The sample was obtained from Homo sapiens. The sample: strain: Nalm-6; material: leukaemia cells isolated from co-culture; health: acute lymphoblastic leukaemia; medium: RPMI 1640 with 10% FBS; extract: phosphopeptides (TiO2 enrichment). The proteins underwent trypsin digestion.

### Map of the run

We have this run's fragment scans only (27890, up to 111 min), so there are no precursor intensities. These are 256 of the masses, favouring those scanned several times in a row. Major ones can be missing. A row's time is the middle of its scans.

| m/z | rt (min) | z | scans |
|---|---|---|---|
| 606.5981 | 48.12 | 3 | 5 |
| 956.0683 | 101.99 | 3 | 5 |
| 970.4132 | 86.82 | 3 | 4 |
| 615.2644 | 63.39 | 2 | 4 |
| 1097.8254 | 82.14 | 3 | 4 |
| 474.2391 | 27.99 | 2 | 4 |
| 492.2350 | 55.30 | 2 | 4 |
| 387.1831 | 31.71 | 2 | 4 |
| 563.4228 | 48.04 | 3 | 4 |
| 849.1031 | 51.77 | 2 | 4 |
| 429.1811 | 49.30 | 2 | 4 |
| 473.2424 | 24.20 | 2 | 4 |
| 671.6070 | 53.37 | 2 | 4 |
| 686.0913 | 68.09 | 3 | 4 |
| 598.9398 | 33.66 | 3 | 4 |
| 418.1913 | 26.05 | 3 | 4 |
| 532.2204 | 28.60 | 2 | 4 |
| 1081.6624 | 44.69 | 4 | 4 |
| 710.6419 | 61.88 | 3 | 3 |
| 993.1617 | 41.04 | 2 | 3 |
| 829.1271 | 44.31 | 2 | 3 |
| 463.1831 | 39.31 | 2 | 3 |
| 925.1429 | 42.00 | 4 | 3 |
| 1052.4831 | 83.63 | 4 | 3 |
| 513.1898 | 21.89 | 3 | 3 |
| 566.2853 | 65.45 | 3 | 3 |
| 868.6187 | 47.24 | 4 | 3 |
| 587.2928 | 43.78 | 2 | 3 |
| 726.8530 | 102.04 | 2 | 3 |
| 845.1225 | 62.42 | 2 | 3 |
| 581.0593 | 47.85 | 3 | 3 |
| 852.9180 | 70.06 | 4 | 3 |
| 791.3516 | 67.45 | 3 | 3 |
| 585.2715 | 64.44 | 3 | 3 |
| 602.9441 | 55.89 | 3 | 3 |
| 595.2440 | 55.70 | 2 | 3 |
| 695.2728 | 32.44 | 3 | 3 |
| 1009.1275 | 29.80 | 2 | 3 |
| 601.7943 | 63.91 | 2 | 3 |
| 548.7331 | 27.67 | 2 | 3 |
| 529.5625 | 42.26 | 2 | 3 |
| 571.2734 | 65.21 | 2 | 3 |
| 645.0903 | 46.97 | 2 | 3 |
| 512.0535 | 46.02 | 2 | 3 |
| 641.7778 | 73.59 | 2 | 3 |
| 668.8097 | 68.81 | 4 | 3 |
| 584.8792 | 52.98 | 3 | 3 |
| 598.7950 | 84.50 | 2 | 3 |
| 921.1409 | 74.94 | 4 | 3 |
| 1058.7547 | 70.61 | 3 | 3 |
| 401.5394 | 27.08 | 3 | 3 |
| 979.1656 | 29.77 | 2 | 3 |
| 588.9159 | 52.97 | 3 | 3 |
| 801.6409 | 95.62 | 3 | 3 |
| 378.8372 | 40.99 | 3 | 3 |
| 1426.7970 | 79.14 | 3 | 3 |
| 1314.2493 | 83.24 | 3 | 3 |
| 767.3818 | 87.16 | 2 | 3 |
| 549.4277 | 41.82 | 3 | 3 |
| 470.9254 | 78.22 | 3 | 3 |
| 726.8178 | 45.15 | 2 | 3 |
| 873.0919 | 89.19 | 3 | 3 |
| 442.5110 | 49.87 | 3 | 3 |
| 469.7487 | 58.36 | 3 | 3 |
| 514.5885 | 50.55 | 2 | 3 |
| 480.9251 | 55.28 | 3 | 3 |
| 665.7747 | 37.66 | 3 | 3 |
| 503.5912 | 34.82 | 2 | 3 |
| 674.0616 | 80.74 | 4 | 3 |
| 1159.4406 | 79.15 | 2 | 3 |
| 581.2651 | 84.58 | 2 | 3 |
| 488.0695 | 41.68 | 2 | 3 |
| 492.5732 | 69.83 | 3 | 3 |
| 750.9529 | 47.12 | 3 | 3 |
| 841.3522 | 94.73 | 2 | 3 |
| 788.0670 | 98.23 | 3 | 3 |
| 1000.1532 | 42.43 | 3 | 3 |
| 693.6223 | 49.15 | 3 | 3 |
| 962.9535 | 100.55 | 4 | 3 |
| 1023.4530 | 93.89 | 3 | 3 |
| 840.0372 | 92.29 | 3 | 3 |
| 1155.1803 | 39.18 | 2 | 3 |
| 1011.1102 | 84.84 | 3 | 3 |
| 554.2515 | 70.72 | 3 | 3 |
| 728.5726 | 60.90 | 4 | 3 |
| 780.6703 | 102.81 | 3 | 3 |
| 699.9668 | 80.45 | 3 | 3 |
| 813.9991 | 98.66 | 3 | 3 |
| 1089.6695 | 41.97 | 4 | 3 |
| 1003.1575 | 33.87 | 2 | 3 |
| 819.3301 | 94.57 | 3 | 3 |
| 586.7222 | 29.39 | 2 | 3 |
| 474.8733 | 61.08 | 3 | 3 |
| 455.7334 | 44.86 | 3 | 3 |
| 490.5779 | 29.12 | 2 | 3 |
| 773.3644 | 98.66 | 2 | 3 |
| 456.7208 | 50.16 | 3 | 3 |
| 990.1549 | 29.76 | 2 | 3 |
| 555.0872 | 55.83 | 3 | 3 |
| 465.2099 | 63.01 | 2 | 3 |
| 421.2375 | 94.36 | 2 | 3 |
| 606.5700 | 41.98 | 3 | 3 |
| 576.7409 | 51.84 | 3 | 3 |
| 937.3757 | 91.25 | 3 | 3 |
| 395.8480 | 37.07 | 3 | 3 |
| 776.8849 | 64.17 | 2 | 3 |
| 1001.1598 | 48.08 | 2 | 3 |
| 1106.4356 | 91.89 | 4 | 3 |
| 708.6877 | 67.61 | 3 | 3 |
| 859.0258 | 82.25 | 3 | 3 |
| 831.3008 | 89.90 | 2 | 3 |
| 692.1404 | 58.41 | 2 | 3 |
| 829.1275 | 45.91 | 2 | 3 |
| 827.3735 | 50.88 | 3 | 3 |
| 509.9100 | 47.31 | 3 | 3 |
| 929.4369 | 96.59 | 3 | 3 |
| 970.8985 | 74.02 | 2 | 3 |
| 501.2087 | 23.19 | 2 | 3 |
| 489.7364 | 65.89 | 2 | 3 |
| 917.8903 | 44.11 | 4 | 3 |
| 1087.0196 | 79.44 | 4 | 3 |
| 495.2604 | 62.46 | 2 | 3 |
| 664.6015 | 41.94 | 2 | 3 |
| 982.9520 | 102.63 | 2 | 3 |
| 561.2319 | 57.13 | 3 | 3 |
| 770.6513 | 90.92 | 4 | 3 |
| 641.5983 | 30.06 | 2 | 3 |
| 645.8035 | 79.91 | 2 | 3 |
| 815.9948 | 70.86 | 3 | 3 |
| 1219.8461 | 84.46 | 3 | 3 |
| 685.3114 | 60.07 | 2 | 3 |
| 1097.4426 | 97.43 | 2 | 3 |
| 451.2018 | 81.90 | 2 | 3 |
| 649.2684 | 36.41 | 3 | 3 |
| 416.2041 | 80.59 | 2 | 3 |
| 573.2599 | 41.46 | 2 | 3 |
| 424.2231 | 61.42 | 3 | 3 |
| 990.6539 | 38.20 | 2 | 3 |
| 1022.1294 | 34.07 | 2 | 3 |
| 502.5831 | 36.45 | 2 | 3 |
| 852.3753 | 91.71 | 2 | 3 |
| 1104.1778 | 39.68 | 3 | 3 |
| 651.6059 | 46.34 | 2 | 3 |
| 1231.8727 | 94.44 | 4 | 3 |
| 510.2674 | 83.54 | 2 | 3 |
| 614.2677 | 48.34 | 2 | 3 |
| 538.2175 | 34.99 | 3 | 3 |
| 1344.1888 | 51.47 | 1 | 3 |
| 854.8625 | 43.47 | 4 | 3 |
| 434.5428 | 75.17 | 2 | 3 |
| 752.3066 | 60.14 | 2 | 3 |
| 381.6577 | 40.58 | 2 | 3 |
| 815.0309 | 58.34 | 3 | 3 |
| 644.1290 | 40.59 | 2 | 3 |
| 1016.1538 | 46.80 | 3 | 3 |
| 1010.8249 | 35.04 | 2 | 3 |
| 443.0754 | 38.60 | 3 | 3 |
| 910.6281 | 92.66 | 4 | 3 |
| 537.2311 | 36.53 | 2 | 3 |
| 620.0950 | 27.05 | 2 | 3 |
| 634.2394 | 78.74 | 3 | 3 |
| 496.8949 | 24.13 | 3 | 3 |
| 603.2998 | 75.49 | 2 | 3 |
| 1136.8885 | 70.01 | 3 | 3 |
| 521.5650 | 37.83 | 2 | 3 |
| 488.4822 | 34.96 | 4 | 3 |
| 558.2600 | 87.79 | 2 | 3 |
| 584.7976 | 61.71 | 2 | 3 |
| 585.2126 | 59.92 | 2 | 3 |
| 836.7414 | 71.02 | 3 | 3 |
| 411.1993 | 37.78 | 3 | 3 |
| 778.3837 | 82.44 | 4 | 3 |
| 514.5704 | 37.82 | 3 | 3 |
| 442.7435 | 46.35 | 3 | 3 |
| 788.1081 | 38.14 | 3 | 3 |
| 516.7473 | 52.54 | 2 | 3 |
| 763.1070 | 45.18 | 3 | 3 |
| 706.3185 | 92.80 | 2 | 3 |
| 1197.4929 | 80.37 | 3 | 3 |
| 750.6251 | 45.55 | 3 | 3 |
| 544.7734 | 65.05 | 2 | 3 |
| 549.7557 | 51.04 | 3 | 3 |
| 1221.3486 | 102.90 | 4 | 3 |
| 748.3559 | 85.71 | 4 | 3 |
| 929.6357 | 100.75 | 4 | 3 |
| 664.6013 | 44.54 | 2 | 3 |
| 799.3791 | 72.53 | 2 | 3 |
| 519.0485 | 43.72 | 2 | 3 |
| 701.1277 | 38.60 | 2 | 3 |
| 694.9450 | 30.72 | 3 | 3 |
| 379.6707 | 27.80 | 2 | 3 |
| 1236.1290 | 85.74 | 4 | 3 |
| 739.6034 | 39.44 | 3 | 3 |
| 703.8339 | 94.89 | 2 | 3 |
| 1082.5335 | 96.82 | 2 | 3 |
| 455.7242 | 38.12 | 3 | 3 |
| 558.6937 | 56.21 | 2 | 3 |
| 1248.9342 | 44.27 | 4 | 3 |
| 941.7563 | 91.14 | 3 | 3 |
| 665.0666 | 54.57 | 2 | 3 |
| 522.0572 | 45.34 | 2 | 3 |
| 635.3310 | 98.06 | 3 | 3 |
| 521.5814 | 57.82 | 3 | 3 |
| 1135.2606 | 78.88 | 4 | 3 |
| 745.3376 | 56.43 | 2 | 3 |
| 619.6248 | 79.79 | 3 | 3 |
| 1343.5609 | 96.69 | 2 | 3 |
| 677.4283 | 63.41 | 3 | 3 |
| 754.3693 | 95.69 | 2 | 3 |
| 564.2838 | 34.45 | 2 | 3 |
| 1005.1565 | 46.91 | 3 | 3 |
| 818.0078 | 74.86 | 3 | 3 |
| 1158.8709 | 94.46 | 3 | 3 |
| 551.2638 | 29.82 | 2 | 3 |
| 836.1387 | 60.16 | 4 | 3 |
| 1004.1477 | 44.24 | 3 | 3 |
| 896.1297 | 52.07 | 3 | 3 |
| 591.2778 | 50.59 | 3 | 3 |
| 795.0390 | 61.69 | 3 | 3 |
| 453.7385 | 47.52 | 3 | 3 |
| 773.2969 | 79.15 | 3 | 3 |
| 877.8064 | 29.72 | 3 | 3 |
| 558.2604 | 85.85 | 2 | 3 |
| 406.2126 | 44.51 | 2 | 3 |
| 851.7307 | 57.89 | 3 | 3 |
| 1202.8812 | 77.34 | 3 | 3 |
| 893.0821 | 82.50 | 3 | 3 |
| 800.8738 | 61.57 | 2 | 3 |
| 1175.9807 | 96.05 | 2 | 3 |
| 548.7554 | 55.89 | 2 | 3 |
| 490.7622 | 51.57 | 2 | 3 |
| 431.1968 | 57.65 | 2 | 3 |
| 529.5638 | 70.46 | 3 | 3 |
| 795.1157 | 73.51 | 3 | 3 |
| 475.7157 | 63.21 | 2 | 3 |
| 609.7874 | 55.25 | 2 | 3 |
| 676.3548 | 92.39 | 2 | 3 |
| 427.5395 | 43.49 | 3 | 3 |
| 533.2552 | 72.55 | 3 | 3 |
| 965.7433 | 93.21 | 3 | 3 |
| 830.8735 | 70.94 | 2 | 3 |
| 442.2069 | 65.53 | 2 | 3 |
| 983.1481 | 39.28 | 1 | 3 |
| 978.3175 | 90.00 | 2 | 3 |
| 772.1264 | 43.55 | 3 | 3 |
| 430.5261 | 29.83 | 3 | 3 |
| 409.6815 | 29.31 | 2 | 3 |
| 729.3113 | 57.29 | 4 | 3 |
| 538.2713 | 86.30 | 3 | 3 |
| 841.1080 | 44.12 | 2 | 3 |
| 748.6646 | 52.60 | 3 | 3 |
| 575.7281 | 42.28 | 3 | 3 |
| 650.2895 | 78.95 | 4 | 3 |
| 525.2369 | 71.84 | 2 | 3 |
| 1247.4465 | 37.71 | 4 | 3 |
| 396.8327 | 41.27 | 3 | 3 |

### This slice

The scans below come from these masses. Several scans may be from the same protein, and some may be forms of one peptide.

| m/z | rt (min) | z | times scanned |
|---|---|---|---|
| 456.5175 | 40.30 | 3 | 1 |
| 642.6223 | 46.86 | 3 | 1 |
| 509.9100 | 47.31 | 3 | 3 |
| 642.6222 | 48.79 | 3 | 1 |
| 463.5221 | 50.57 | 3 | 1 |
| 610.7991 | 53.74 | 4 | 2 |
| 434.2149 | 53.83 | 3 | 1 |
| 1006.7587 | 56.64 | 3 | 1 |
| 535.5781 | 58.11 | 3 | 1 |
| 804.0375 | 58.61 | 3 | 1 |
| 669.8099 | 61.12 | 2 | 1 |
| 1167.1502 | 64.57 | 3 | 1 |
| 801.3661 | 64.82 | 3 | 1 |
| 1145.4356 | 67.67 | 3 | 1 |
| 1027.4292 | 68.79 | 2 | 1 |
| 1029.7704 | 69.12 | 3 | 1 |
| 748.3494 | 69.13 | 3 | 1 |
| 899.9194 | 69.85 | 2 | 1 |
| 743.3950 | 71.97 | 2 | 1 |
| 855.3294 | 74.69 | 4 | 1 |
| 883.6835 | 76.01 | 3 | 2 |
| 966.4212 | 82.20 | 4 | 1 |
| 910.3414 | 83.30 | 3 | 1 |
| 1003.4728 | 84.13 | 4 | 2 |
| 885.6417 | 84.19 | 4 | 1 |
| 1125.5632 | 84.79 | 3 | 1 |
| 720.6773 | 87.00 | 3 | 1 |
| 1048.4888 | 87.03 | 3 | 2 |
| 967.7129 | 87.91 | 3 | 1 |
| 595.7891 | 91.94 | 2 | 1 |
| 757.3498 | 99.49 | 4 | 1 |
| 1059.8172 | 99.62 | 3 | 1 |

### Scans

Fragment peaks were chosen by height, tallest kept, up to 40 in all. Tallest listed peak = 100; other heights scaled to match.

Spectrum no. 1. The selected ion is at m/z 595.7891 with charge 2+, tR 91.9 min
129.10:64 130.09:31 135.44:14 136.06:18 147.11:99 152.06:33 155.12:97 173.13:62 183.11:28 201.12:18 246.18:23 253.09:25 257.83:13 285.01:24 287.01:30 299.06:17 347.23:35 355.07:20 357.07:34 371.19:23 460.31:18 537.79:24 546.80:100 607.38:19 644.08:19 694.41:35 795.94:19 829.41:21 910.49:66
Sequence: S[+79.9663]ISESFLTVK
Confidence: 95%
From: Protein phosphatase Slingshot homolog 2 (SSH2, Q76I76)
Annotation: 129.10 [y1-H2O]; 130.09 [y1-NH3]; 147.11 [y1]; 173.13 [internal IS-CO]; 183.11 [b2-H3PO4]; 201.12 [internal IS]; 246.18 [y2]; 253.09 [a2]; 347.23 [y3]; 460.31 [y4]; 546.80 [parent-H3PO4++]; 607.38 [y5]; 694.41 [y6]; 910.49 [y8]

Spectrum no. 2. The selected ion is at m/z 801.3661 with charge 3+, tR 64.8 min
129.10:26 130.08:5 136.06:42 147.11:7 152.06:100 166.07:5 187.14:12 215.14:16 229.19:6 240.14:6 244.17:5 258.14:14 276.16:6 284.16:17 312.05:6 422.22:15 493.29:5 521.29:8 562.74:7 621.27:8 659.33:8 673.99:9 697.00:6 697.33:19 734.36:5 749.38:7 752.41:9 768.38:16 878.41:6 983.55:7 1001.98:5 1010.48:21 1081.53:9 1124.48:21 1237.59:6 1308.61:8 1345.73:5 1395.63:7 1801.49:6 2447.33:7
Sequence: TLS[+79.9663]PGKENVSALDMEKESEEK selected as M+1
Confidence: 98%
From: Pinin (PNN, Q9H307)
Annotation: 129.10 [y1-H2O]; 130.08 [y1-NH3]; 147.11 [y1]; 187.14 [a2]; 215.14 [b2]; 258.14 [y2-H2O]; 276.16 [y2]; 284.16 [b3-H3PO4]; 562.74 [y9++]; 621.27 [y5]; 673.99 [y18+++]; 749.38 [y6]; 768.38 [parent-H3PO4+++]; 878.41 [y7]; 1001.98 [y18-NH3++]; 1010.48 [y18++]; 1124.48 [y9]; 1308.61 [y11]; 1395.63 [y12]

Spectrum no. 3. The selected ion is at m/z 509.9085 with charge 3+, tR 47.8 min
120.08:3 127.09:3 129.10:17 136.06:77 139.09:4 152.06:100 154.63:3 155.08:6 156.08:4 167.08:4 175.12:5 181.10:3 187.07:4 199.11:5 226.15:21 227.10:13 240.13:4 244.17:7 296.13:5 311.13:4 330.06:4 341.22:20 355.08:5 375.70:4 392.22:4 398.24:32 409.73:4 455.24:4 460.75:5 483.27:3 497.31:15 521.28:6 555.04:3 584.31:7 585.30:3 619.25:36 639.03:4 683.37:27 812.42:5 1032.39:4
Sequence: KPS[+79.9663]PEPEGEVGPPK
Confidence: 99%
From: Interferon regulatory factor 2-binding protein 2 (IRF2BP2, Q7Z5L9)
Annotation: 129.10 [y1-H2O]; 226.15 [b2]; 244.17 [y2]; 341.22 [y3]; 398.24 [y4]; 455.24 [y9++]; 497.31 [y5]; 521.28 [b5-H3PO4]; 619.25 [b5]; 683.37 [y7]; 812.42 [y8]

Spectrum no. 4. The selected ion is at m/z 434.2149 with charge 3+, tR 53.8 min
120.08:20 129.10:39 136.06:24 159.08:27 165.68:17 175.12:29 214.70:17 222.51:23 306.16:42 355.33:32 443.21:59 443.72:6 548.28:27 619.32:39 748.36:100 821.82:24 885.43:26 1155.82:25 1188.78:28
Sequence: ASTGVHEALEMR
Confidence: 99%
From: Enolase 1 (ENO1, P00924, Saccharomyces cerevisiae), a common contaminant
Annotation: 159.08 [b2]; 175.12 [y1]; 306.16 [y2]; 443.21 [y7++]; 548.28 [y4]; 619.32 [y5]; 748.36 [y6]; 885.43 [y7]

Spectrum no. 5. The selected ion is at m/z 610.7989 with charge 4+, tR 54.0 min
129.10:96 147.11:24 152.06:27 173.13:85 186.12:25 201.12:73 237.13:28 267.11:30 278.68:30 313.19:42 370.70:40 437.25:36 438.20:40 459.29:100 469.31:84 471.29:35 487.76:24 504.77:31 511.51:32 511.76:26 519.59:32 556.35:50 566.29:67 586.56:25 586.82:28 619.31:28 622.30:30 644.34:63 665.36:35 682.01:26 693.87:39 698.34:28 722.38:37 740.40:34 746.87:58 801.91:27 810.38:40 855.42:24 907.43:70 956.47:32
Sequence: SLVHEVGKPPQDVTDDS[+79.9663]PPSKK
Confidence: 99%
From: Msx2-interacting protein (SPEN, Q96T58)
Annotation: 129.10 [y1-H2O]; 147.11 [y1]; 173.13 [a2]; 186.12 [internal GK]; 201.12 [b2]; 237.13 [internal VH]; 267.11 [internal HE]; 278.68 [y5++]; 313.19 [y6-H3PO4++]; 370.70 [y7-H3PO4++]; 437.25 [b4]; 438.20 [internal PPQD]; 459.29 [y4]; 556.35 [y5]; 566.29 [b5]; 586.82 [b11++]; 644.34 [b12++]; 665.36 [b6]; 693.87 [b13++]; 698.34 [y13-H3PO4++]; 722.38 [b7]; 740.40 [y7-H3PO4]; 746.87 [y14-H3PO4++]; 801.91 [b15++]; 855.42 [y8-H3PO4]; 956.47 [y9-H3PO4]

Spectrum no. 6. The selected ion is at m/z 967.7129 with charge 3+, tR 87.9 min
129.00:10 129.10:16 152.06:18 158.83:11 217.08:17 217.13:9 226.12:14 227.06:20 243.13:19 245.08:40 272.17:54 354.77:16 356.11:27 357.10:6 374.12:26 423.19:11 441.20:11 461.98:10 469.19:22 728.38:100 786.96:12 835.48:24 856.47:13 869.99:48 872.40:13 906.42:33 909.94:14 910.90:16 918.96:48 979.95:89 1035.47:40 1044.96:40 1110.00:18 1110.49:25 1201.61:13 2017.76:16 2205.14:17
Sequence: EDELMEFS[+79.9663]DLES[+79.9663]DSEEKPC[+57.0215]AKPR
Confidence: 75%
Other possibilities: EDELMEFSDLES[+79.9663]DS[+79.9663]EEKPC[+57.0215]AKPR (prob. 10%); EDELMEFS[+79.9663]DLESDS[+79.9663]EEKPC[+57.0215]AKPR (prob. 5%)
From: Chromodomain-helicase-DNA-binding protein 7 (CHD7, Q9P2D1)
Annotation (top candidate): 217.08 [a2]; 227.06 [b2-H2O]; 245.08 [b2]; 272.17 [y2]; 356.11 [b3-H2O]; 374.12 [b3]; 469.19 [b4-H2O]; 728.38 [y6]; 856.47 [y7]; 1201.61 [y10]

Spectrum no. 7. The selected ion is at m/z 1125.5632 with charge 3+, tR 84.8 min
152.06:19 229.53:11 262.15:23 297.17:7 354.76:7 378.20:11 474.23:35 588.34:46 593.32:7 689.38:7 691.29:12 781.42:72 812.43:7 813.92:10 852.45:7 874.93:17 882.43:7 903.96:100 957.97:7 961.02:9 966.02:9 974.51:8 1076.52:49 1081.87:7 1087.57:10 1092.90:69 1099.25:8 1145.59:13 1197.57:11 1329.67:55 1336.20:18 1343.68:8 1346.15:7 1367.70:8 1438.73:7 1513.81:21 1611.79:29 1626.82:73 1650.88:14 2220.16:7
Sequence: RAS[+79.9663]AGPAPGPVVTAEGLHPSLPSPTGNSTPLGSSK
Confidence: 90%
From: TBC1 domain family member 10B (TBC1D10B, Q4KMP7)
Annotation: 297.17 [b3-H3PO4]; 378.20 [y4]; 588.34 [y6]; 593.32 [b7-H3PO4]; 689.38 [y7]; 691.29 [b7]; 813.92 [y17++]; 874.93 [b18++]; 882.43 [y18++]; 957.97 [b20-H2O++]; 974.51 [b21-H3PO4++]; 1092.90 [parent-H3PO4+++]; 1145.59 [y12]; 1329.67 [y14]; 1343.68 [b15-H3PO4]; 1513.81 [b17-H3PO4]; 1611.79 [b17]; 1626.82 [y17]; 1650.88 [b18-H3PO4]

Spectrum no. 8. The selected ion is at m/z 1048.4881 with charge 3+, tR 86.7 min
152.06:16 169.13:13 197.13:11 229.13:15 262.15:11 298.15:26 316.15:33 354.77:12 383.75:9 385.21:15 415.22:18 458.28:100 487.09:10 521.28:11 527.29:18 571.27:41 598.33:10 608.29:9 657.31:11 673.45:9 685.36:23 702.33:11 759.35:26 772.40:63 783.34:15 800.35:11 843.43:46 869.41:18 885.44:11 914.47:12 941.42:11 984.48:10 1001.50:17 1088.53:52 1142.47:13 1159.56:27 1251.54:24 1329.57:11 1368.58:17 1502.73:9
Sequence: TSPVTASDPAGPSYAAATLQASSAASSAS[+79.9663]PVSR
Confidence: 90%
From: DNA repair protein XRCC1 (XRCC1, P18887)
Annotation: 169.13 [internal PV-CO]; 197.13 [internal PV]; 262.15 [y2]; 385.21 [b4]; 458.28 [y4]; 527.29 [y5-H3PO4]; 571.27 [internal PVTASD]; 598.33 [y6-H3PO4]; 685.36 [y7-H3PO4]; 759.35 [b8]; 772.40 [y8-H3PO4]; 783.34 [y7]; 843.43 [y9-H3PO4]; 914.47 [y10-H3PO4]; 941.42 [y9]; 984.48 [b11]; 1001.50 [y11-H3PO4]; 1088.53 [y12-H3PO4]; 1159.56 [y13-H3PO4]; 1368.58 [y14-NH3]

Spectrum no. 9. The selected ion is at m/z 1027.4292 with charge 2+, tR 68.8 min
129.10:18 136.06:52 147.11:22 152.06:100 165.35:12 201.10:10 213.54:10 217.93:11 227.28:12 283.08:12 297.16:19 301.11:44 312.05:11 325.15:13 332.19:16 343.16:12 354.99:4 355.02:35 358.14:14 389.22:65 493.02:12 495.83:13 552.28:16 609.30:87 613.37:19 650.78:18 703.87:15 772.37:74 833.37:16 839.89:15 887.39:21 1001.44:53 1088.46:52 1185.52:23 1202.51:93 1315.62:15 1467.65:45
Sequence: IGGDAGTS[+79.9663]LNSNDYGYGGQK
Confidence: 55%
Other possibilities: IGGDAGT[+79.9663]SLNSNDYGYGGQK (prob. 45%)
From: Far upstream element-binding protein 1 (FUBP1, Q96AE4)
Annotation (top candidate): 129.10 [y1-H2O]; 147.11 [y1]; 301.11 [internal GGDA]; 325.15 [b4-H2O]; 332.19 [y3]; 343.16 [b4]; 389.22 [y4]; 552.28 [y5]; 609.30 [y6]; 772.37 [y7]; 887.39 [y8]; 1001.44 [y9]; 1088.46 [y10]; 1202.51 [y11]

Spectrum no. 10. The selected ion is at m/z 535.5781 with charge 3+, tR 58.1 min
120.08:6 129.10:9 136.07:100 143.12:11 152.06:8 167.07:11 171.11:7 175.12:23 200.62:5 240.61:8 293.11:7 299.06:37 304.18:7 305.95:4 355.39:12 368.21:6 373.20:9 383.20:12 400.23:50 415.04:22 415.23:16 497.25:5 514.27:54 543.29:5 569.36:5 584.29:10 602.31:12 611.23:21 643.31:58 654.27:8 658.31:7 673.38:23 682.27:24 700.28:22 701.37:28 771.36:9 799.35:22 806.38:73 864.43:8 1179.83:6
Sequence: RFS[+79.9663]GTAVYENPQR
Confidence: 98%
From: Zinc finger protein 518A (ZNF518A, Q6AHZ1)
Annotation: 120.08 [immonium F]; 136.07 [immonium Y]; 143.12 [internal AV-CO]; 171.11 [internal AV]; 175.12 [y1]; 200.62 [y3++]; 293.11 [internal YE]; 304.18 [b2]; 373.20 [b3-H3PO4]; 383.20 [y3-NH3]; 400.23 [y3]; 497.25 [y4-NH3]; 514.27 [y4]; 602.31 [b6-H3PO4]; 611.23 [b5-H2O]; 643.31 [y5]; 682.27 [b6-H2O]; 700.28 [b6]; 701.37 [b7-H3PO4]; 771.36 [a7]; 799.35 [b7]; 806.38 [y6]; 864.43 [b8-H3PO4]

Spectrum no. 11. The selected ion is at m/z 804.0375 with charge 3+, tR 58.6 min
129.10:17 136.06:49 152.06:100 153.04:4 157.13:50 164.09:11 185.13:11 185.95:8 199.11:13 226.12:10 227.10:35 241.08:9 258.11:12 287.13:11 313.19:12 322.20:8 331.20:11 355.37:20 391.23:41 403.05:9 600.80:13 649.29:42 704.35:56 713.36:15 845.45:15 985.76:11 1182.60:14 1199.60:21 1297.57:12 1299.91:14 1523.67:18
Sequence: no reliable match

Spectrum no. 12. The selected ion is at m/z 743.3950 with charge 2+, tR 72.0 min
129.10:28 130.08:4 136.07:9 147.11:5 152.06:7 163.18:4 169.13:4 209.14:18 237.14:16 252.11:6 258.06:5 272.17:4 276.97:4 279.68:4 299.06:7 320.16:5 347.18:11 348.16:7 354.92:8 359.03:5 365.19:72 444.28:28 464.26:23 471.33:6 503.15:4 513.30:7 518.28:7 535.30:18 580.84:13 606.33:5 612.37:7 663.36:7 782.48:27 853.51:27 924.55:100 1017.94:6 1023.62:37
Sequence: LNHVAAGLVS[+79.9663]PSLK
Confidence: 98%
From: Serine/arginine-rich splicing factor 11 (SRSF11, Q05519)
Annotation: 129.10 [y1-H2O]; 130.08 [y1-NH3]; 147.11 [y1]; 209.14 [internal HV-CO]; 237.14 [internal HV]; 252.11 [internal NH]; 347.18 [b3-H2O]; 348.16 [b3-NH3]; 365.19 [b3]; 444.28 [y4]; 464.26 [b4]; 513.30 [y5-H3PO4]; 518.28 [b5-NH3]; 535.30 [b5]; 580.84 [y12-H3PO4++]; 606.33 [b6]; 612.37 [y6-H3PO4]; 663.36 [b7]; 782.48 [y8-H3PO4]; 924.55 [y10-H3PO4]; 1023.62 [y11-H3PO4]

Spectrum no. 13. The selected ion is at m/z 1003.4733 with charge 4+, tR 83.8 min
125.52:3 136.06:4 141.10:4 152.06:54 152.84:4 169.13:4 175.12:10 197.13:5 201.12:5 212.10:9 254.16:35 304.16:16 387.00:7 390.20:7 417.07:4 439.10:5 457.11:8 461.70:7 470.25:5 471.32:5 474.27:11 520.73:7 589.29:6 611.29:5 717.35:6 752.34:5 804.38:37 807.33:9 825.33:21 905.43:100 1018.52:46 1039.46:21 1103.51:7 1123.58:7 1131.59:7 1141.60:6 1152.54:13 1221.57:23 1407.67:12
Sequence: RPS[+79.9663]FSSTPVISPAPNSTPANSNTNSNSSLITSQDAVER
Confidence: 35%
Other possibilities: RPSFSST[+79.9663]PVISPAPNSTPANSNTNSNSSLITSQDAVER (prob. 20%); RPSFS[+79.9663]STPVISPAPNSTPANSNTNSNSSLITSQDAVER (prob. 20%); RPSFSS[+79.9663]TPVISPAPNSTPANSNTNSNSSLITSQDAVER (prob. 10%)
From: Protein strawberry notch homolog 1 (SBNO1, A3KN83)
Annotation (top candidate): 169.13 [internal PV-CO]; 175.12 [y1]; 197.13 [internal PV]; 201.12 [internal IS]; 212.10 [internal PN]; 254.16 [b2]; 304.16 [y2]; 461.70 [b8-H2O++]; 470.25 [b4-H3PO4]; 474.27 [y4]; 589.29 [y5]; 611.29 [b11-H2O++]; 717.35 [y6]; 804.38 [y7]; 825.33 [b7-H2O]; 905.43 [y8]; 1018.52 [y9]; 1039.46 [b9]; 1131.59 [y10]; 1141.60 [b11-H3PO4]; 1152.54 [b10]; 1221.57 [b11-H2O]; 1407.67 [b13]

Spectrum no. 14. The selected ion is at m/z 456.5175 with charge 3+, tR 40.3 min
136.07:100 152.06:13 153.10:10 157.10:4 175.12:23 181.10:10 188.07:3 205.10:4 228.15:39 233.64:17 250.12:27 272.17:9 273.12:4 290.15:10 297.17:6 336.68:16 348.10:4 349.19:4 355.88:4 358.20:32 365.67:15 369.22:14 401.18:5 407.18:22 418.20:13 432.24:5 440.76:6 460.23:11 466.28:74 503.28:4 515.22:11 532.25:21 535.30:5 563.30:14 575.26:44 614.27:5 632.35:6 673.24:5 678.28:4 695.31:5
Sequence: RAS[+79.9663]YDYNQDR
Confidence: 99%
From: Msx2-interacting protein (SPEN, Q96T58)
Annotation: 175.12 [y1]; 228.15 [b2]; 273.12 [y2-NH3]; 290.15 [y2]; 297.17 [b3-H3PO4]; 401.18 [y3-NH3]; 418.20 [y3]; 460.23 [b4-H3PO4]; 515.22 [y4-NH3]; 532.25 [y4]; 575.26 [b5-H3PO4]; 673.24 [b5]; 678.28 [y5-NH3]; 695.31 [y5]

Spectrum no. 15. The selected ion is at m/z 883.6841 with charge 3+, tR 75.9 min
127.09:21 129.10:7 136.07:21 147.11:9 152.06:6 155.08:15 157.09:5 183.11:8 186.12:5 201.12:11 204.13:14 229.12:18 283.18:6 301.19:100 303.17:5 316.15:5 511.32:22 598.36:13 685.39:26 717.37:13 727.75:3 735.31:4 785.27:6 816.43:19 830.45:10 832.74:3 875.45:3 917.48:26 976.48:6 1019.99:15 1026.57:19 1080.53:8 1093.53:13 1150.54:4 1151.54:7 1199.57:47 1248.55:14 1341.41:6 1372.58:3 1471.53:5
Sequence: LDSSEMDHS[+79.9663]ENEDYTMSSPLPGK
Confidence: 60%
Other possibilities: LDSS[+79.9663]EMDHSENEDYTMSSPLPGK (prob. 35%)
From: Sister chromatid cohesion protein PDS5 homolog B (PDS5B, Q9NTI5)
Annotation (top candidate): 127.09 [internal PG-CO]; 129.10 [y1-H2O]; 136.07 [immonium Y]; 147.11 [y1]; 155.08 [internal PG]; 186.12 [y2-H2O]; 201.12 [a2]; 204.13 [y2]; 229.12 [b2]; 283.18 [y3-H2O]; 301.19 [y3]; 316.15 [b3]; 511.32 [y5]; 598.36 [y6]; 685.39 [y7]; 727.75 [b12++]; 785.27 [b13++]; 816.43 [y8]; 917.48 [y9]; 1080.53 [y10]; 1471.53 [b13-H3PO4]

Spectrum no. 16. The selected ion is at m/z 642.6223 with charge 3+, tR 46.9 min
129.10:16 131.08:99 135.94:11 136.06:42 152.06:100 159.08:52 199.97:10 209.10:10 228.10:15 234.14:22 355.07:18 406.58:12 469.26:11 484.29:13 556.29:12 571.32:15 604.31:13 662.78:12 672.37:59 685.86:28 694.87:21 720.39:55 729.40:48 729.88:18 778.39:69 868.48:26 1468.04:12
Sequence: SANPTRPS[+79.9663]S[+79.9663]PVTSHISK
Confidence: 65%
Other possibilities: SANPT[+79.9663]RPSS[+79.9663]PVTSHISK (prob. 30%)
From: Ubiquitin carboxyl-terminal hydrolase BAP1 (BAP1, Q92560)
Annotation (top candidate): 129.10 [y1-H2O]; 131.08 [a2]; 159.08 [b2]; 234.14 [y2]; 469.26 [y9-H3PO4++]; 484.29 [y4]; 571.32 [y5]; 672.37 [y6]; 778.39 [y14-H3PO4++]; 868.48 [y8]

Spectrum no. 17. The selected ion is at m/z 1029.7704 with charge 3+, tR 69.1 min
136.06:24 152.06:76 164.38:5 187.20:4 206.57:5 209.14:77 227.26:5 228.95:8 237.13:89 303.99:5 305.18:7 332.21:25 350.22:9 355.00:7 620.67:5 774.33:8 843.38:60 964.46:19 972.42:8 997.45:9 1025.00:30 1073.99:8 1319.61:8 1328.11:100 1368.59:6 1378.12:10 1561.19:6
Sequence: HVIADQEVMETNRVES[+79.9663]VEPS[+79.9663]ENEASK
Confidence: 40%
Other possibilities: HVIADQEVMET[+79.9663]NRVESVEPS[+79.9663]ENEASK (prob. 10%); HVIADQEVMETNRVES[+79.9663]VEPSENEAS[+79.9663]K (prob. 5%)
From: Pinin (PNN, Q9H307), if the peptide is right
Annotation (top candidate): 209.14 [a2]; 237.13 [b2]; 305.18 [y3]; 332.21 [b3-H2O]; 350.22 [b3]; 843.38 [y8-H3PO4]; 972.42 [y9-H3PO4]; 1025.00 [b18-H3PO4++]; 1073.99 [b18++]

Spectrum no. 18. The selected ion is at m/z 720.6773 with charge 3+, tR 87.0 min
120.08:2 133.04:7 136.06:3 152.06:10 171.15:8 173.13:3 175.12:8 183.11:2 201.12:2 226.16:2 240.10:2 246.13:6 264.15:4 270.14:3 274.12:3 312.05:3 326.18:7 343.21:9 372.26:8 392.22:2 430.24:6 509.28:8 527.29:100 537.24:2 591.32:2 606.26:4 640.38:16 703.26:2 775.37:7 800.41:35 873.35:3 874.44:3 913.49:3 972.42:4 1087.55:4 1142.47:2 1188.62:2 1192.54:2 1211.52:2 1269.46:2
Sequence: VDS[+79.9663]PSHGLVTSSLC[+57.0215]IPSPAR
Confidence: 80%
Other possibilities: VDSPS[+79.9663]HGLVTSSLC[+57.0215]IPSPAR (prob. 20%)
From: Death domain-associated protein 6 (DAXX, Q9UER7)
Annotation (top candidate): 133.04 [immonium C(cam)]; 173.13 [internal VT-CO]; 175.12 [y1]; 183.11 [internal VT-H2O]; 201.12 [internal VT]; 246.13 [internal LC[+57.0215]-CO]; 264.15 [y5++]; 274.12 [internal LC[+57.0215]]; 326.18 [y3-NH3]; 343.21 [y3]; 430.24 [y4]; 509.28 [y5-H2O]; 527.29 [y5]; 537.24 [b10++]; 640.38 [y6]; 775.37 [b8-H3PO4]; 800.41 [y7]; 873.35 [b8]; 874.44 [b9-H3PO4]; 913.49 [y8]; 972.42 [b9]; 1087.55 [y10]; 1142.47 [b11-H2O]

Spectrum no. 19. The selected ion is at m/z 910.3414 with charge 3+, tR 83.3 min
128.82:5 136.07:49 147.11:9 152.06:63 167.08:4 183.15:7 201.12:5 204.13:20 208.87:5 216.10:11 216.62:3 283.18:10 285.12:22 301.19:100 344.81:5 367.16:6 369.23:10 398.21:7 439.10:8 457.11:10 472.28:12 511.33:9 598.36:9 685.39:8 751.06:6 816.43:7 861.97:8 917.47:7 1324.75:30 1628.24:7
Sequence: LDS[+79.9663]SEMDHS[+79.9663]ENEDYTMSSPLPGK
Confidence: 20%
Other possibilities: LDS[+79.9663]S[+79.9663]EMDHSENEDYTMSSPLPGK (prob. 20%); LDSS[+79.9663]EMDHS[+79.9663]ENEDYTMSSPLPGK (prob. 20%); LDS[+79.9663]SEMDHSENEDY[+79.9663]TMSSPLPGK (prob. 10%)
From: Sister chromatid cohesion protein PDS5 homolog B (PDS5B, Q9NTI5), if the peptide is right
Annotation (top candidate): 147.11 [y1]; 201.12 [a2]; 204.13 [y2]; 283.18 [y3-H2O]; 301.19 [y3]; 511.33 [y5]; 598.36 [y6]; 685.39 [y7]; 816.43 [y8]; 917.47 [y9]

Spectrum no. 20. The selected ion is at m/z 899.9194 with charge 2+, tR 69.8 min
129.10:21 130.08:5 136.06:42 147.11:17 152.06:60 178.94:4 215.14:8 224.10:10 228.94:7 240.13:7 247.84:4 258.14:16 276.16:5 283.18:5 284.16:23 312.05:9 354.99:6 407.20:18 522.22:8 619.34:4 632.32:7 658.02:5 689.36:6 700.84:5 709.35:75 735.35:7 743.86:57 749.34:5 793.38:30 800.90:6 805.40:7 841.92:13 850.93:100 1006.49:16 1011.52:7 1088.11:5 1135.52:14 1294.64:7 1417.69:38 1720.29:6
Sequence: TLS[+79.9663]PGKENVSALDMEK
Confidence: 99%
From: Pinin (PNN, Q9H307)
Annotation: 129.10 [y1-H2O]; 130.08 [y1-NH3]; 147.11 [y1]; 215.14 [b2]; 258.14 [y2-H2O]; 276.16 [y2]; 283.18 [internal PGK]; 284.16 [b3-H3PO4]; 407.20 [y3]; 522.22 [y4]; 632.32 [y11++]; 700.84 [y13-NH3++]; 709.35 [y13++]; 743.86 [y14-H3PO4++]; 793.38 [y7]; 850.93 [parent-H3PO4++]; 1006.49 [y9]; 1135.52 [y10]; 1417.69 [y13]

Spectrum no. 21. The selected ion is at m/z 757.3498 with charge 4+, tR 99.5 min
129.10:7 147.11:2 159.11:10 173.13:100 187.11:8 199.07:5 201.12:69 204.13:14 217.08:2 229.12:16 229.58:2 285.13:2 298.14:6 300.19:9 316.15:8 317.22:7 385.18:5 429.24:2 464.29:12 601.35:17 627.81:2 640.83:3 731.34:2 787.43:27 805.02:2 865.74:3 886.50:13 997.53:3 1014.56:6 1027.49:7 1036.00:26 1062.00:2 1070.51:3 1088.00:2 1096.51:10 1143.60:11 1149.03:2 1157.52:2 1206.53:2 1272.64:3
Sequence: SLVESVSSS[+79.9663]PNKESNEEEQVWHFLGK
Confidence: 85%
Other possibilities: SLVESVS[+79.9663]SSPNKESNEEEQVWHFLGK (prob. 5%)
From: Inorganic pyrophosphatase 2, mitochondrial (PPA2, Q9H2U2)
Annotation (top candidate): 129.10 [y1-H2O]; 147.11 [y1]; 159.11 [y3++]; 173.13 [a2]; 187.11 [y2-NH3]; 199.07 [internal ES-H2O]; 201.12 [b2]; 204.13 [y2]; 217.08 [internal ES]; 229.12 [internal VE]; 285.13 [internal HF]; 298.14 [internal VES-H2O]; 300.19 [b3]; 316.15 [internal VES]; 317.22 [y3]; 429.24 [b4]; 464.29 [y4]; 601.35 [y5]; 787.43 [y6]; 886.50 [y7]; 997.53 [y8-NH3]; 1014.56 [y8]; 1027.49 [y17-NH3++]; 1036.00 [y17++]; 1070.51 [y18-H3PO4++]; 1143.60 [y9]; 1206.53 [y20++]; 1272.64 [y10]

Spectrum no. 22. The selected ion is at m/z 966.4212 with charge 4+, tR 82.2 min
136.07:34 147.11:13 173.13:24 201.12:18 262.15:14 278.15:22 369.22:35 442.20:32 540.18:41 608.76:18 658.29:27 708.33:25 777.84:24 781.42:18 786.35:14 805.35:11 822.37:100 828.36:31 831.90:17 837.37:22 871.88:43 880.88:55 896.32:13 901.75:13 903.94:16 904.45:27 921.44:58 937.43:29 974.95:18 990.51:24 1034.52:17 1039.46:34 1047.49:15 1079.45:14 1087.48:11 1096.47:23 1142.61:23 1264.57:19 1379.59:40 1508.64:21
Sequence: RTS[+79.9663]DPSAAVNHVSSTTSLGENYEDDDLVNSDEVMK
Confidence: 55%
Other possibilities: RT[+79.9663]SDPSAAVNHVSSTTSLGENYEDDDLVNSDEVMK (prob. 35%)
From: Atlastin-2 (ATL2, Q8NHH9)
Annotation (top candidate): 136.07 [immonium Y]; 147.11 [y1]; 173.13 [internal SL-CO]; 201.12 [internal SL]; 278.15 [y2]; 442.20 [b4-H3PO4]; 540.18 [b4]; 608.76 [b11++]; 658.29 [b12++]; 708.33 [y6]; 805.35 [y7-NH3]; 822.37 [y7]; 837.37 [b16-H2O++]; 880.88 [b17-H2O++]; 921.44 [y8]; 937.43 [b18-H2O++]; 974.95 [b19++]; 1034.52 [y9]; 1039.46 [b20++]; 1047.49 [b21-H3PO4++]; 1079.45 [b10]; 1087.48 [b21-H2O++]; 1096.47 [b21++]; 1264.57 [y11]; 1379.59 [y12]; 1508.64 [y13]

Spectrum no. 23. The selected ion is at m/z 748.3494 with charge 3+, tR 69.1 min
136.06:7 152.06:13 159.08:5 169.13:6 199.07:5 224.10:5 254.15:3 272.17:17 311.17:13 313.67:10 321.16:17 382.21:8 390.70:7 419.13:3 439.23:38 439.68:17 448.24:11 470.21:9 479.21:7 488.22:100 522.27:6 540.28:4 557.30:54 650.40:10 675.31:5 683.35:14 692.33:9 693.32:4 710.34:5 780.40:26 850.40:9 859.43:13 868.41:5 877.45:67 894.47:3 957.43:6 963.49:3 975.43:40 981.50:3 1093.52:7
Sequence: SAPVNAGPSSLASEPPGS[+79.9663]PSTPR
Confidence: 99%
From: Tonsoku-like protein (TONSL, Q96HA7)
Annotation: 159.08 [b2]; 272.17 [y2]; 311.17 [internal PVN]; 313.67 [y6-H3PO4++]; 382.21 [internal APVN]; 390.70 [y8-H3PO4++]; 419.13 [internal PPGS[+79.9663]]; 439.23 [y9-H3PO4++]; 479.21 [y9-H2O++]; 488.22 [y9++]; 522.27 [b6-H2O]; 540.28 [b6]; 557.30 [y5]; 683.35 [y7-H3PO4]; 780.40 [y8-H3PO4]; 850.40 [b10-H2O]; 868.41 [b10]; 877.45 [y9-H3PO4]; 957.43 [y9-H2O]; 963.49 [b11-H2O]; 975.43 [y9]; 981.50 [b11]; 1093.52 [y11-H3PO4]

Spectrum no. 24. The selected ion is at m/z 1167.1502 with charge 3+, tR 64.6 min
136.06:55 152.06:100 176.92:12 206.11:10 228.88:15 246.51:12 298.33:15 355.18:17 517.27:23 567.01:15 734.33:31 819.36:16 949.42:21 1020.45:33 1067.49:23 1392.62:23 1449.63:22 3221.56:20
Sequence: LQGTSSHSADT[+79.9663]PEASLDSGEGPSGMASQGC[+57.0215]PSASR
Confidence: 20%
Other possibilities: LQGTS[+79.9663]SHSADTPEASLDSGEGPSGMASQGC[+57.0215]PSASR (prob. 10%); LQGTSSHS[+79.9663]ADTPEASLDSGEGPSGMASQGC[+57.0215]PSASR (prob. 10%); LQGTSS[+79.9663]HSADTPEASLDSGEGPSGMASQGC[+57.0215]PSASR (prob. 10%)
From: Death domain-associated protein 6 (DAXX, Q9UER7), if the peptide is right
Annotation (top candidate): 517.27 [y5]; 734.33 [y7]; 949.42 [y9]; 1020.45 [y10]; 1067.49 [b11-H3PO4]; 1392.62 [y14]; 1449.63 [y15]

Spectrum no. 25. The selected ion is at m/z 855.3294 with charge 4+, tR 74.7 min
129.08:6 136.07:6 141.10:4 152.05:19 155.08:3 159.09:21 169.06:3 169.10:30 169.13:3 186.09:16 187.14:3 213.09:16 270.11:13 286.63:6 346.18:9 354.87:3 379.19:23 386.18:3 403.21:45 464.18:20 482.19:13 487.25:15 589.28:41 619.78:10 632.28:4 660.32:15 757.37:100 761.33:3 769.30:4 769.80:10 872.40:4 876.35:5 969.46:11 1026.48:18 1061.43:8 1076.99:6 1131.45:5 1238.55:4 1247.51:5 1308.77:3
Sequence: GQPGPNHEEDADS[+79.9663]YENMDNPDGPDPAWGGGGR
Confidence: 70%
Other possibilities: GQPGPNHEEDADSY[+79.9663]ENMDNPDGPDPAWGGGGR (prob. 20%)
From: B-lymphocyte antigen CD19 (CD19, P15391)
Annotation (top candidate): 141.10 [internal PA-CO]; 155.08 [internal PG]; 159.09 [immonium W]; 169.06 [b2-NH3]; 169.10 [internal PA]; 186.09 [b2]; 213.09 [internal PD]; 270.11 [internal PDG]; 286.63 [y6-NH3++]; 346.18 [y4]; 379.19 [y8++]; 386.18 [y5-NH3]; 403.21 [y5]; 482.19 [internal PDGPD]; 589.28 [y6]; 619.78 [y13++]; 632.28 [internal PGPNHE]; 660.32 [y7]; 757.37 [y8]; 872.40 [y9]; 969.46 [y10]; 1026.48 [y11]; 1061.43 [b10]; 1238.55 [y13]

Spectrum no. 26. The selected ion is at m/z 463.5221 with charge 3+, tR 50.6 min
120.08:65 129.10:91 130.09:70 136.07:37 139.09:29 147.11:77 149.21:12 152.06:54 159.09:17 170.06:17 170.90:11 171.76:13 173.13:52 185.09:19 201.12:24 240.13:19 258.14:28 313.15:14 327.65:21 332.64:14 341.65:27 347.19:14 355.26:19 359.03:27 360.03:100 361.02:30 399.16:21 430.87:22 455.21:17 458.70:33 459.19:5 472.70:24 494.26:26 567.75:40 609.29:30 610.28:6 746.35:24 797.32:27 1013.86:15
Sequence: S[+79.9663]PSQYHDFAEK
Confidence: 65%
Other possibilities: SPS[+79.9663]QYHDFAEK (prob. 30%)
From: Transcription factor 20 (TCF20, Q9UGU0)
Annotation (top candidate): 120.08 [immonium F]; 129.10 [y1-H2O]; 130.09 [y1-NH3]; 147.11 [y1]; 258.14 [y2-H2O]; 313.15 [internal PSQ]; 341.65 [b6-H3PO4++]; 347.19 [y3]; 399.16 [b7-H3PO4++]; 430.87 [parent-H3PO4+++]; 455.21 [y7++]; 472.70 [b8-H3PO4++]; 494.26 [y4]; 609.29 [y5]; 746.35 [y6]; 797.32 [b7-H3PO4]

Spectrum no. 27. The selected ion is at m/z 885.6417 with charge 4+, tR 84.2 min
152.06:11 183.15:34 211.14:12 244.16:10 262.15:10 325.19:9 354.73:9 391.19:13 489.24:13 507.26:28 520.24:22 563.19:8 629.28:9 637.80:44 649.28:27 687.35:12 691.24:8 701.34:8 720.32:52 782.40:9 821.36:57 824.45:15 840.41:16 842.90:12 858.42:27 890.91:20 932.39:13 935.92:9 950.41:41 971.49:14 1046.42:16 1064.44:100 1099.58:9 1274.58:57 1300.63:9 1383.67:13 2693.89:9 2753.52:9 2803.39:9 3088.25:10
Sequence: APVSSTESVIQSNT[+79.9663]PT[+79.9663]PPPSQPLNETAEEESR
Confidence: 70%
Other possibilities: APVSSTESVIQS[+79.9663]NTPT[+79.9663]PPPSQPLNETAEEESR (prob. 15%)
From: Echinoderm microtubule-associated protein-like 4 (EML4, Q9HC35), if the peptide is right
Annotation (top candidate): 183.15 [internal PL-CO]; 211.14 [internal PL]; 262.15 [y2]; 325.19 [internal PLN]; 391.19 [y3]; 507.26 [internal PPPSQ]; 520.24 [y4]; 629.28 [y11-NH3++]; 637.80 [y11++]; 649.28 [y5]; 720.32 [y6]; 821.36 [y7]; 840.41 [b9-H2O]; 858.42 [b9]; 890.91 [y16++]; 932.39 [y8-H2O]; 950.41 [y8]; 971.49 [b10]; 1046.42 [y9-H2O]; 1064.44 [y9]; 1099.58 [b11]; 1274.58 [y11]; 1300.63 [b13]; 1383.67 [b14-H3PO4]

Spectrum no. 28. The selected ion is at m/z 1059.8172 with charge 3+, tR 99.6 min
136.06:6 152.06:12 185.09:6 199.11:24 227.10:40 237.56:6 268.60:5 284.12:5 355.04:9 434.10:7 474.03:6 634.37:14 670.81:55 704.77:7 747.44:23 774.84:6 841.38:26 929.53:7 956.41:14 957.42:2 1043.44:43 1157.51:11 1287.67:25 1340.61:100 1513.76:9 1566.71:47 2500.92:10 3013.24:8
Sequence: AQLLHALS[+79.9663]LDEGGPEPEPSLSDSSSGGSFGR
Confidence: 90%
From: NEDD4-binding protein 3 (N4BP3, O15049)
Annotation: 185.09 [internal PS]; 199.11 [internal PE-CO]; 227.10 [internal PE]; 284.12 [internal GPE]; 634.37 [b6]; 670.81 [y14++]; 747.44 [b7]; 841.38 [y9]; 956.41 [y10]; 1043.44 [y11]; 1287.67 [b13-H3PO4]; 1340.61 [y14]; 1513.76 [b15-H3PO4]; 1566.71 [y16]

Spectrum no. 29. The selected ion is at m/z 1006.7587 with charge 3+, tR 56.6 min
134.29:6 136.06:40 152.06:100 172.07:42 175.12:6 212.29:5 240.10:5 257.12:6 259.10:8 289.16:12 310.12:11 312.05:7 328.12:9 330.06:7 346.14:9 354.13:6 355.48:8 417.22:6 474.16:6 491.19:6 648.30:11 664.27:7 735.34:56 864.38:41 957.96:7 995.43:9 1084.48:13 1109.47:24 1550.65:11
Sequence: [+43.0058]-QSSYSQQPYNNQGQQQNMESSGSQGGR
Confidence: 40%
From: TATA-binding protein-associated factor 2N (TAF15, Q92804), if the peptide is right
Annotation: 172.07 [b1]; 175.12 [y1]; 257.12 [internal QQ]; 259.10 [b2]; 289.16 [y3]; 328.12 [b3-H2O]; 346.14 [b3]; 417.22 [y4]; 491.19 [b4-H2O]; 648.30 [y7]; 735.34 [y8]; 864.38 [y9]; 995.43 [y10]; 1109.47 [y11]; 1550.65 [y15]

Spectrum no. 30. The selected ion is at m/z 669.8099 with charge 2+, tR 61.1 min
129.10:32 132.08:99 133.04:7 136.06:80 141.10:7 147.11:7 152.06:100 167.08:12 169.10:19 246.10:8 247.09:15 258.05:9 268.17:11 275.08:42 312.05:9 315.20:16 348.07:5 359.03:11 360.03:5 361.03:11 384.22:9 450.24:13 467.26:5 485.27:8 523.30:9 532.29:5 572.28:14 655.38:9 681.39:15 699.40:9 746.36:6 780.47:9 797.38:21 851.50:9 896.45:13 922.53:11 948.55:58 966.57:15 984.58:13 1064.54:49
Sequence: NC[+57.0215]PAVTLTS[+79.9663]PAK
Confidence: 95%
From: Transcription factor 20 (TCF20, Q9UGU0)
Annotation: 129.10 [y1-H2O]; 133.04 [immonium C(cam)]; 147.11 [y1]; 247.09 [a2]; 258.05 [b2-NH3]; 268.17 [internal PAV]; 275.08 [b2]; 315.20 [y3]; 384.22 [y4-H3PO4]; 485.27 [y5-H3PO4]; 699.40 [y7-H3PO4]; 797.38 [y7]; 896.45 [y8]; 966.57 [y10-H3PO4]; 1064.54 [y10]

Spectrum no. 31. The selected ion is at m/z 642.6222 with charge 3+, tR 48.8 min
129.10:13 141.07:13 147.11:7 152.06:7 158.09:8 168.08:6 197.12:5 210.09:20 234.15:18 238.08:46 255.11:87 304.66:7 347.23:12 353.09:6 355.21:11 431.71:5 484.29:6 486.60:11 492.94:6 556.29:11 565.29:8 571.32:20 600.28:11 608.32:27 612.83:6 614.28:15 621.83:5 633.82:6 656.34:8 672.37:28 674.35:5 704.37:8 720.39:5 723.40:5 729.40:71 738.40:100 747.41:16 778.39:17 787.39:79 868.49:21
Sequence: S[+79.9663]ANPTRPSS[+79.9663]PVTSHISK
Confidence: 80%
Other possibilities: S[+79.9663]ANPTRPS[+79.9663]SPVTSHISK (prob. 15%)
From: Ubiquitin carboxyl-terminal hydrolase BAP1 (BAP1, Q92560)
Annotation (top candidate): 129.10 [y1-H2O]; 141.07 [b2-H3PO4]; 147.11 [y1]; 234.15 [y2]; 255.11 [b3-H3PO4]; 347.23 [y3]; 353.09 [b3]; 355.21 [internal PTR]; 484.29 [y4]; 571.32 [y5]; 672.37 [y6]; 738.40 [y14-H3PO4++]; 778.39 [y14-H2O++]; 787.39 [y14++]; 868.49 [y8]

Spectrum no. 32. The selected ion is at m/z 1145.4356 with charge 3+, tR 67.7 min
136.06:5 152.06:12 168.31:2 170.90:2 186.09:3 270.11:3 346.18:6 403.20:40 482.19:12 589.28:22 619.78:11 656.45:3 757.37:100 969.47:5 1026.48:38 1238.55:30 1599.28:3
Sequence: GQPGPNHEEDADS[+79.9663]YENM[+15.9949]DNPDGPDPAWGGGGR
Confidence: 70%
Other possibilities: GQPGPNHEEDADSY[+79.9663]ENM[+15.9949]DNPDGPDPAWGGGGR (prob. 15%)
From: B-lymphocyte antigen CD19 (CD19, P15391)
Annotation (top candidate): 186.09 [b2]; 270.11 [internal PDG]; 346.18 [y4]; 403.20 [y5]; 482.19 [internal PDGPD]; 589.28 [y6]; 619.78 [y13++]; 757.37 [y8]; 969.47 [y10]; 1026.48 [y11]; 1238.55 [y13]

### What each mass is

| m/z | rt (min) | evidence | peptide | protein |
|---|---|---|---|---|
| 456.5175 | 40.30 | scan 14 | RAS[+79.9663]YDYNQDR | SPEN |
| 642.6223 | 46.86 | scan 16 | SANPTRPS[+79.9663]S[+79.9663]PVTSHISK (site uncertain) | BAP1 |
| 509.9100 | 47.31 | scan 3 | KPS[+79.9663]PEPEGEVGPPK | IRF2BP2 |
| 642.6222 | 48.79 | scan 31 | S[+79.9663]ANPTRPSS[+79.9663]PVTSHISK (site uncertain) | BAP1 |
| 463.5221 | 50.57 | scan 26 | S[+79.9663]PSQYHDFAEK (site uncertain) | TCF20 |
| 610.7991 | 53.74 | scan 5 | SLVHEVGKPPQDVTDDS[+79.9663]PPSKK | SPEN |
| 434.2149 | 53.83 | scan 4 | ASTGVHEALEMR | ENO1 of Saccharomyces cerevisiae, a contaminant |
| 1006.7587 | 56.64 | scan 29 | [+43.0058]-QSSYSQQPYNNQGQQQNMESSGSQGGR (only a guess) | TAF15, if the peptide is right |
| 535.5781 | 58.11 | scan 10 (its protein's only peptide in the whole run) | RFS[+79.9663]GTAVYENPQR | ZNF518A (rests on one peptide) |
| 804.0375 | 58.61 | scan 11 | unlabelled | - |
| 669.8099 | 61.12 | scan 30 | NC[+57.0215]PAVTLTS[+79.9663]PAK | TCF20 |
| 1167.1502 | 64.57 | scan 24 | LQGTSSHSADT[+79.9663]PEASLDSGEGPSGMASQGC[+57.0215]PSASR (only a guess) | DAXX, if the peptide is right |
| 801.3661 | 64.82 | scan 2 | TLS[+79.9663]PGKENVSALDMEKESEEK selected as M+1 | PNN |
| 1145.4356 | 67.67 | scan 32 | GQPGPNHEEDADS[+79.9663]YENM[+15.9949]DNPDGPDPAWGGGGR (site uncertain) | CD19 |
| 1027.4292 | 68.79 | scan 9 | IGGDAGTS[+79.9663]LNSNDYGYGGQK (site uncertain) | FUBP1 |
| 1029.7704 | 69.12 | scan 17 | HVIADQEVMETNRVES[+79.9663]VEPS[+79.9663]ENEASK (only a guess) | PNN, if the peptide is right |
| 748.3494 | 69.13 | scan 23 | SAPVNAGPSSLASEPPGS[+79.9663]PSTPR | TONSL |
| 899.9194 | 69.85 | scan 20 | TLS[+79.9663]PGKENVSALDMEK | PNN |
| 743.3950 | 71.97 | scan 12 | LNHVAAGLVS[+79.9663]PSLK | SRSF11 |
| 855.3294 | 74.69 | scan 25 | GQPGPNHEEDADS[+79.9663]YENMDNPDGPDPAWGGGGR (site uncertain) | CD19 |
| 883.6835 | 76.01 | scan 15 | LDSSEMDHS[+79.9663]ENEDYTMSSPLPGK (site uncertain) | PDS5B |
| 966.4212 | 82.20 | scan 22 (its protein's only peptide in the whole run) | RTS[+79.9663]DPSAAVNHVSSTTSLGENYEDDDLVNSDEVMK (site uncertain) | ATL2 (rests on one peptide) |
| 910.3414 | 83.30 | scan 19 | LDS[+79.9663]SEMDHS[+79.9663]ENEDYTMSSPLPGK (only a guess) | PDS5B, if the peptide is right |
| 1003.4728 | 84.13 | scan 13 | RPS[+79.9663]FSSTPVISPAPNSTPANSNTNSNSSLITSQDAVER (site uncertain) | SBNO1 |
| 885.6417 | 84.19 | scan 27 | APVSSTESVIQSNT[+79.9663]PT[+79.9663]PPPSQPLNETAEEESR (uncertain) | EML4, if the peptide is right |
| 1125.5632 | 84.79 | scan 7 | RAS[+79.9663]AGPAPGPVVTAEGLHPSLPSPTGNSTPLGSSK | TBC1D10B |
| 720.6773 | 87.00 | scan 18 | VDS[+79.9663]PSHGLVTSSLC[+57.0215]IPSPAR (site uncertain) | DAXX |
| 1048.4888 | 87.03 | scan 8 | TSPVTASDPAGPSYAAATLQASSAASSAS[+79.9663]PVSR | XRCC1 |
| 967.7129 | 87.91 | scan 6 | EDELMEFS[+79.9663]DLES[+79.9663]DSEEKPC[+57.0215]AKPR (site uncertain) | CHD7 |
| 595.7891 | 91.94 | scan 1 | S[+79.9663]ISESFLTVK | SSH2 |
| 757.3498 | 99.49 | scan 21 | SLVESVSSS[+79.9663]PNKESNEEEQVWHFLGK (site uncertain) | PPA2 |
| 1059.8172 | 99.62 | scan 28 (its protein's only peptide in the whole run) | AQLLHALS[+79.9663]LDEGGPEPEPSLSDSSSGGSFGR | N4BP3 (rests on one peptide) |

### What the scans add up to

- Scans 2 and 20: 2 peptides of Pinin (PNN, Q9H307). These scans cover residues 441-461 of its 717 residues. Scan 17 may belong here too.
- Scans 5 and 14: 2 peptides of Msx2-interacting protein (SPEN, Q96T58). These scans cover residues 621-630 and 1206-1227 of its 3664 residues.
- Scans 26 and 30: 2 peptides of Transcription factor 20 (TCF20, Q9UGU0). These scans cover residues 1005-1015 and 1327-1338 of its 1960 residues.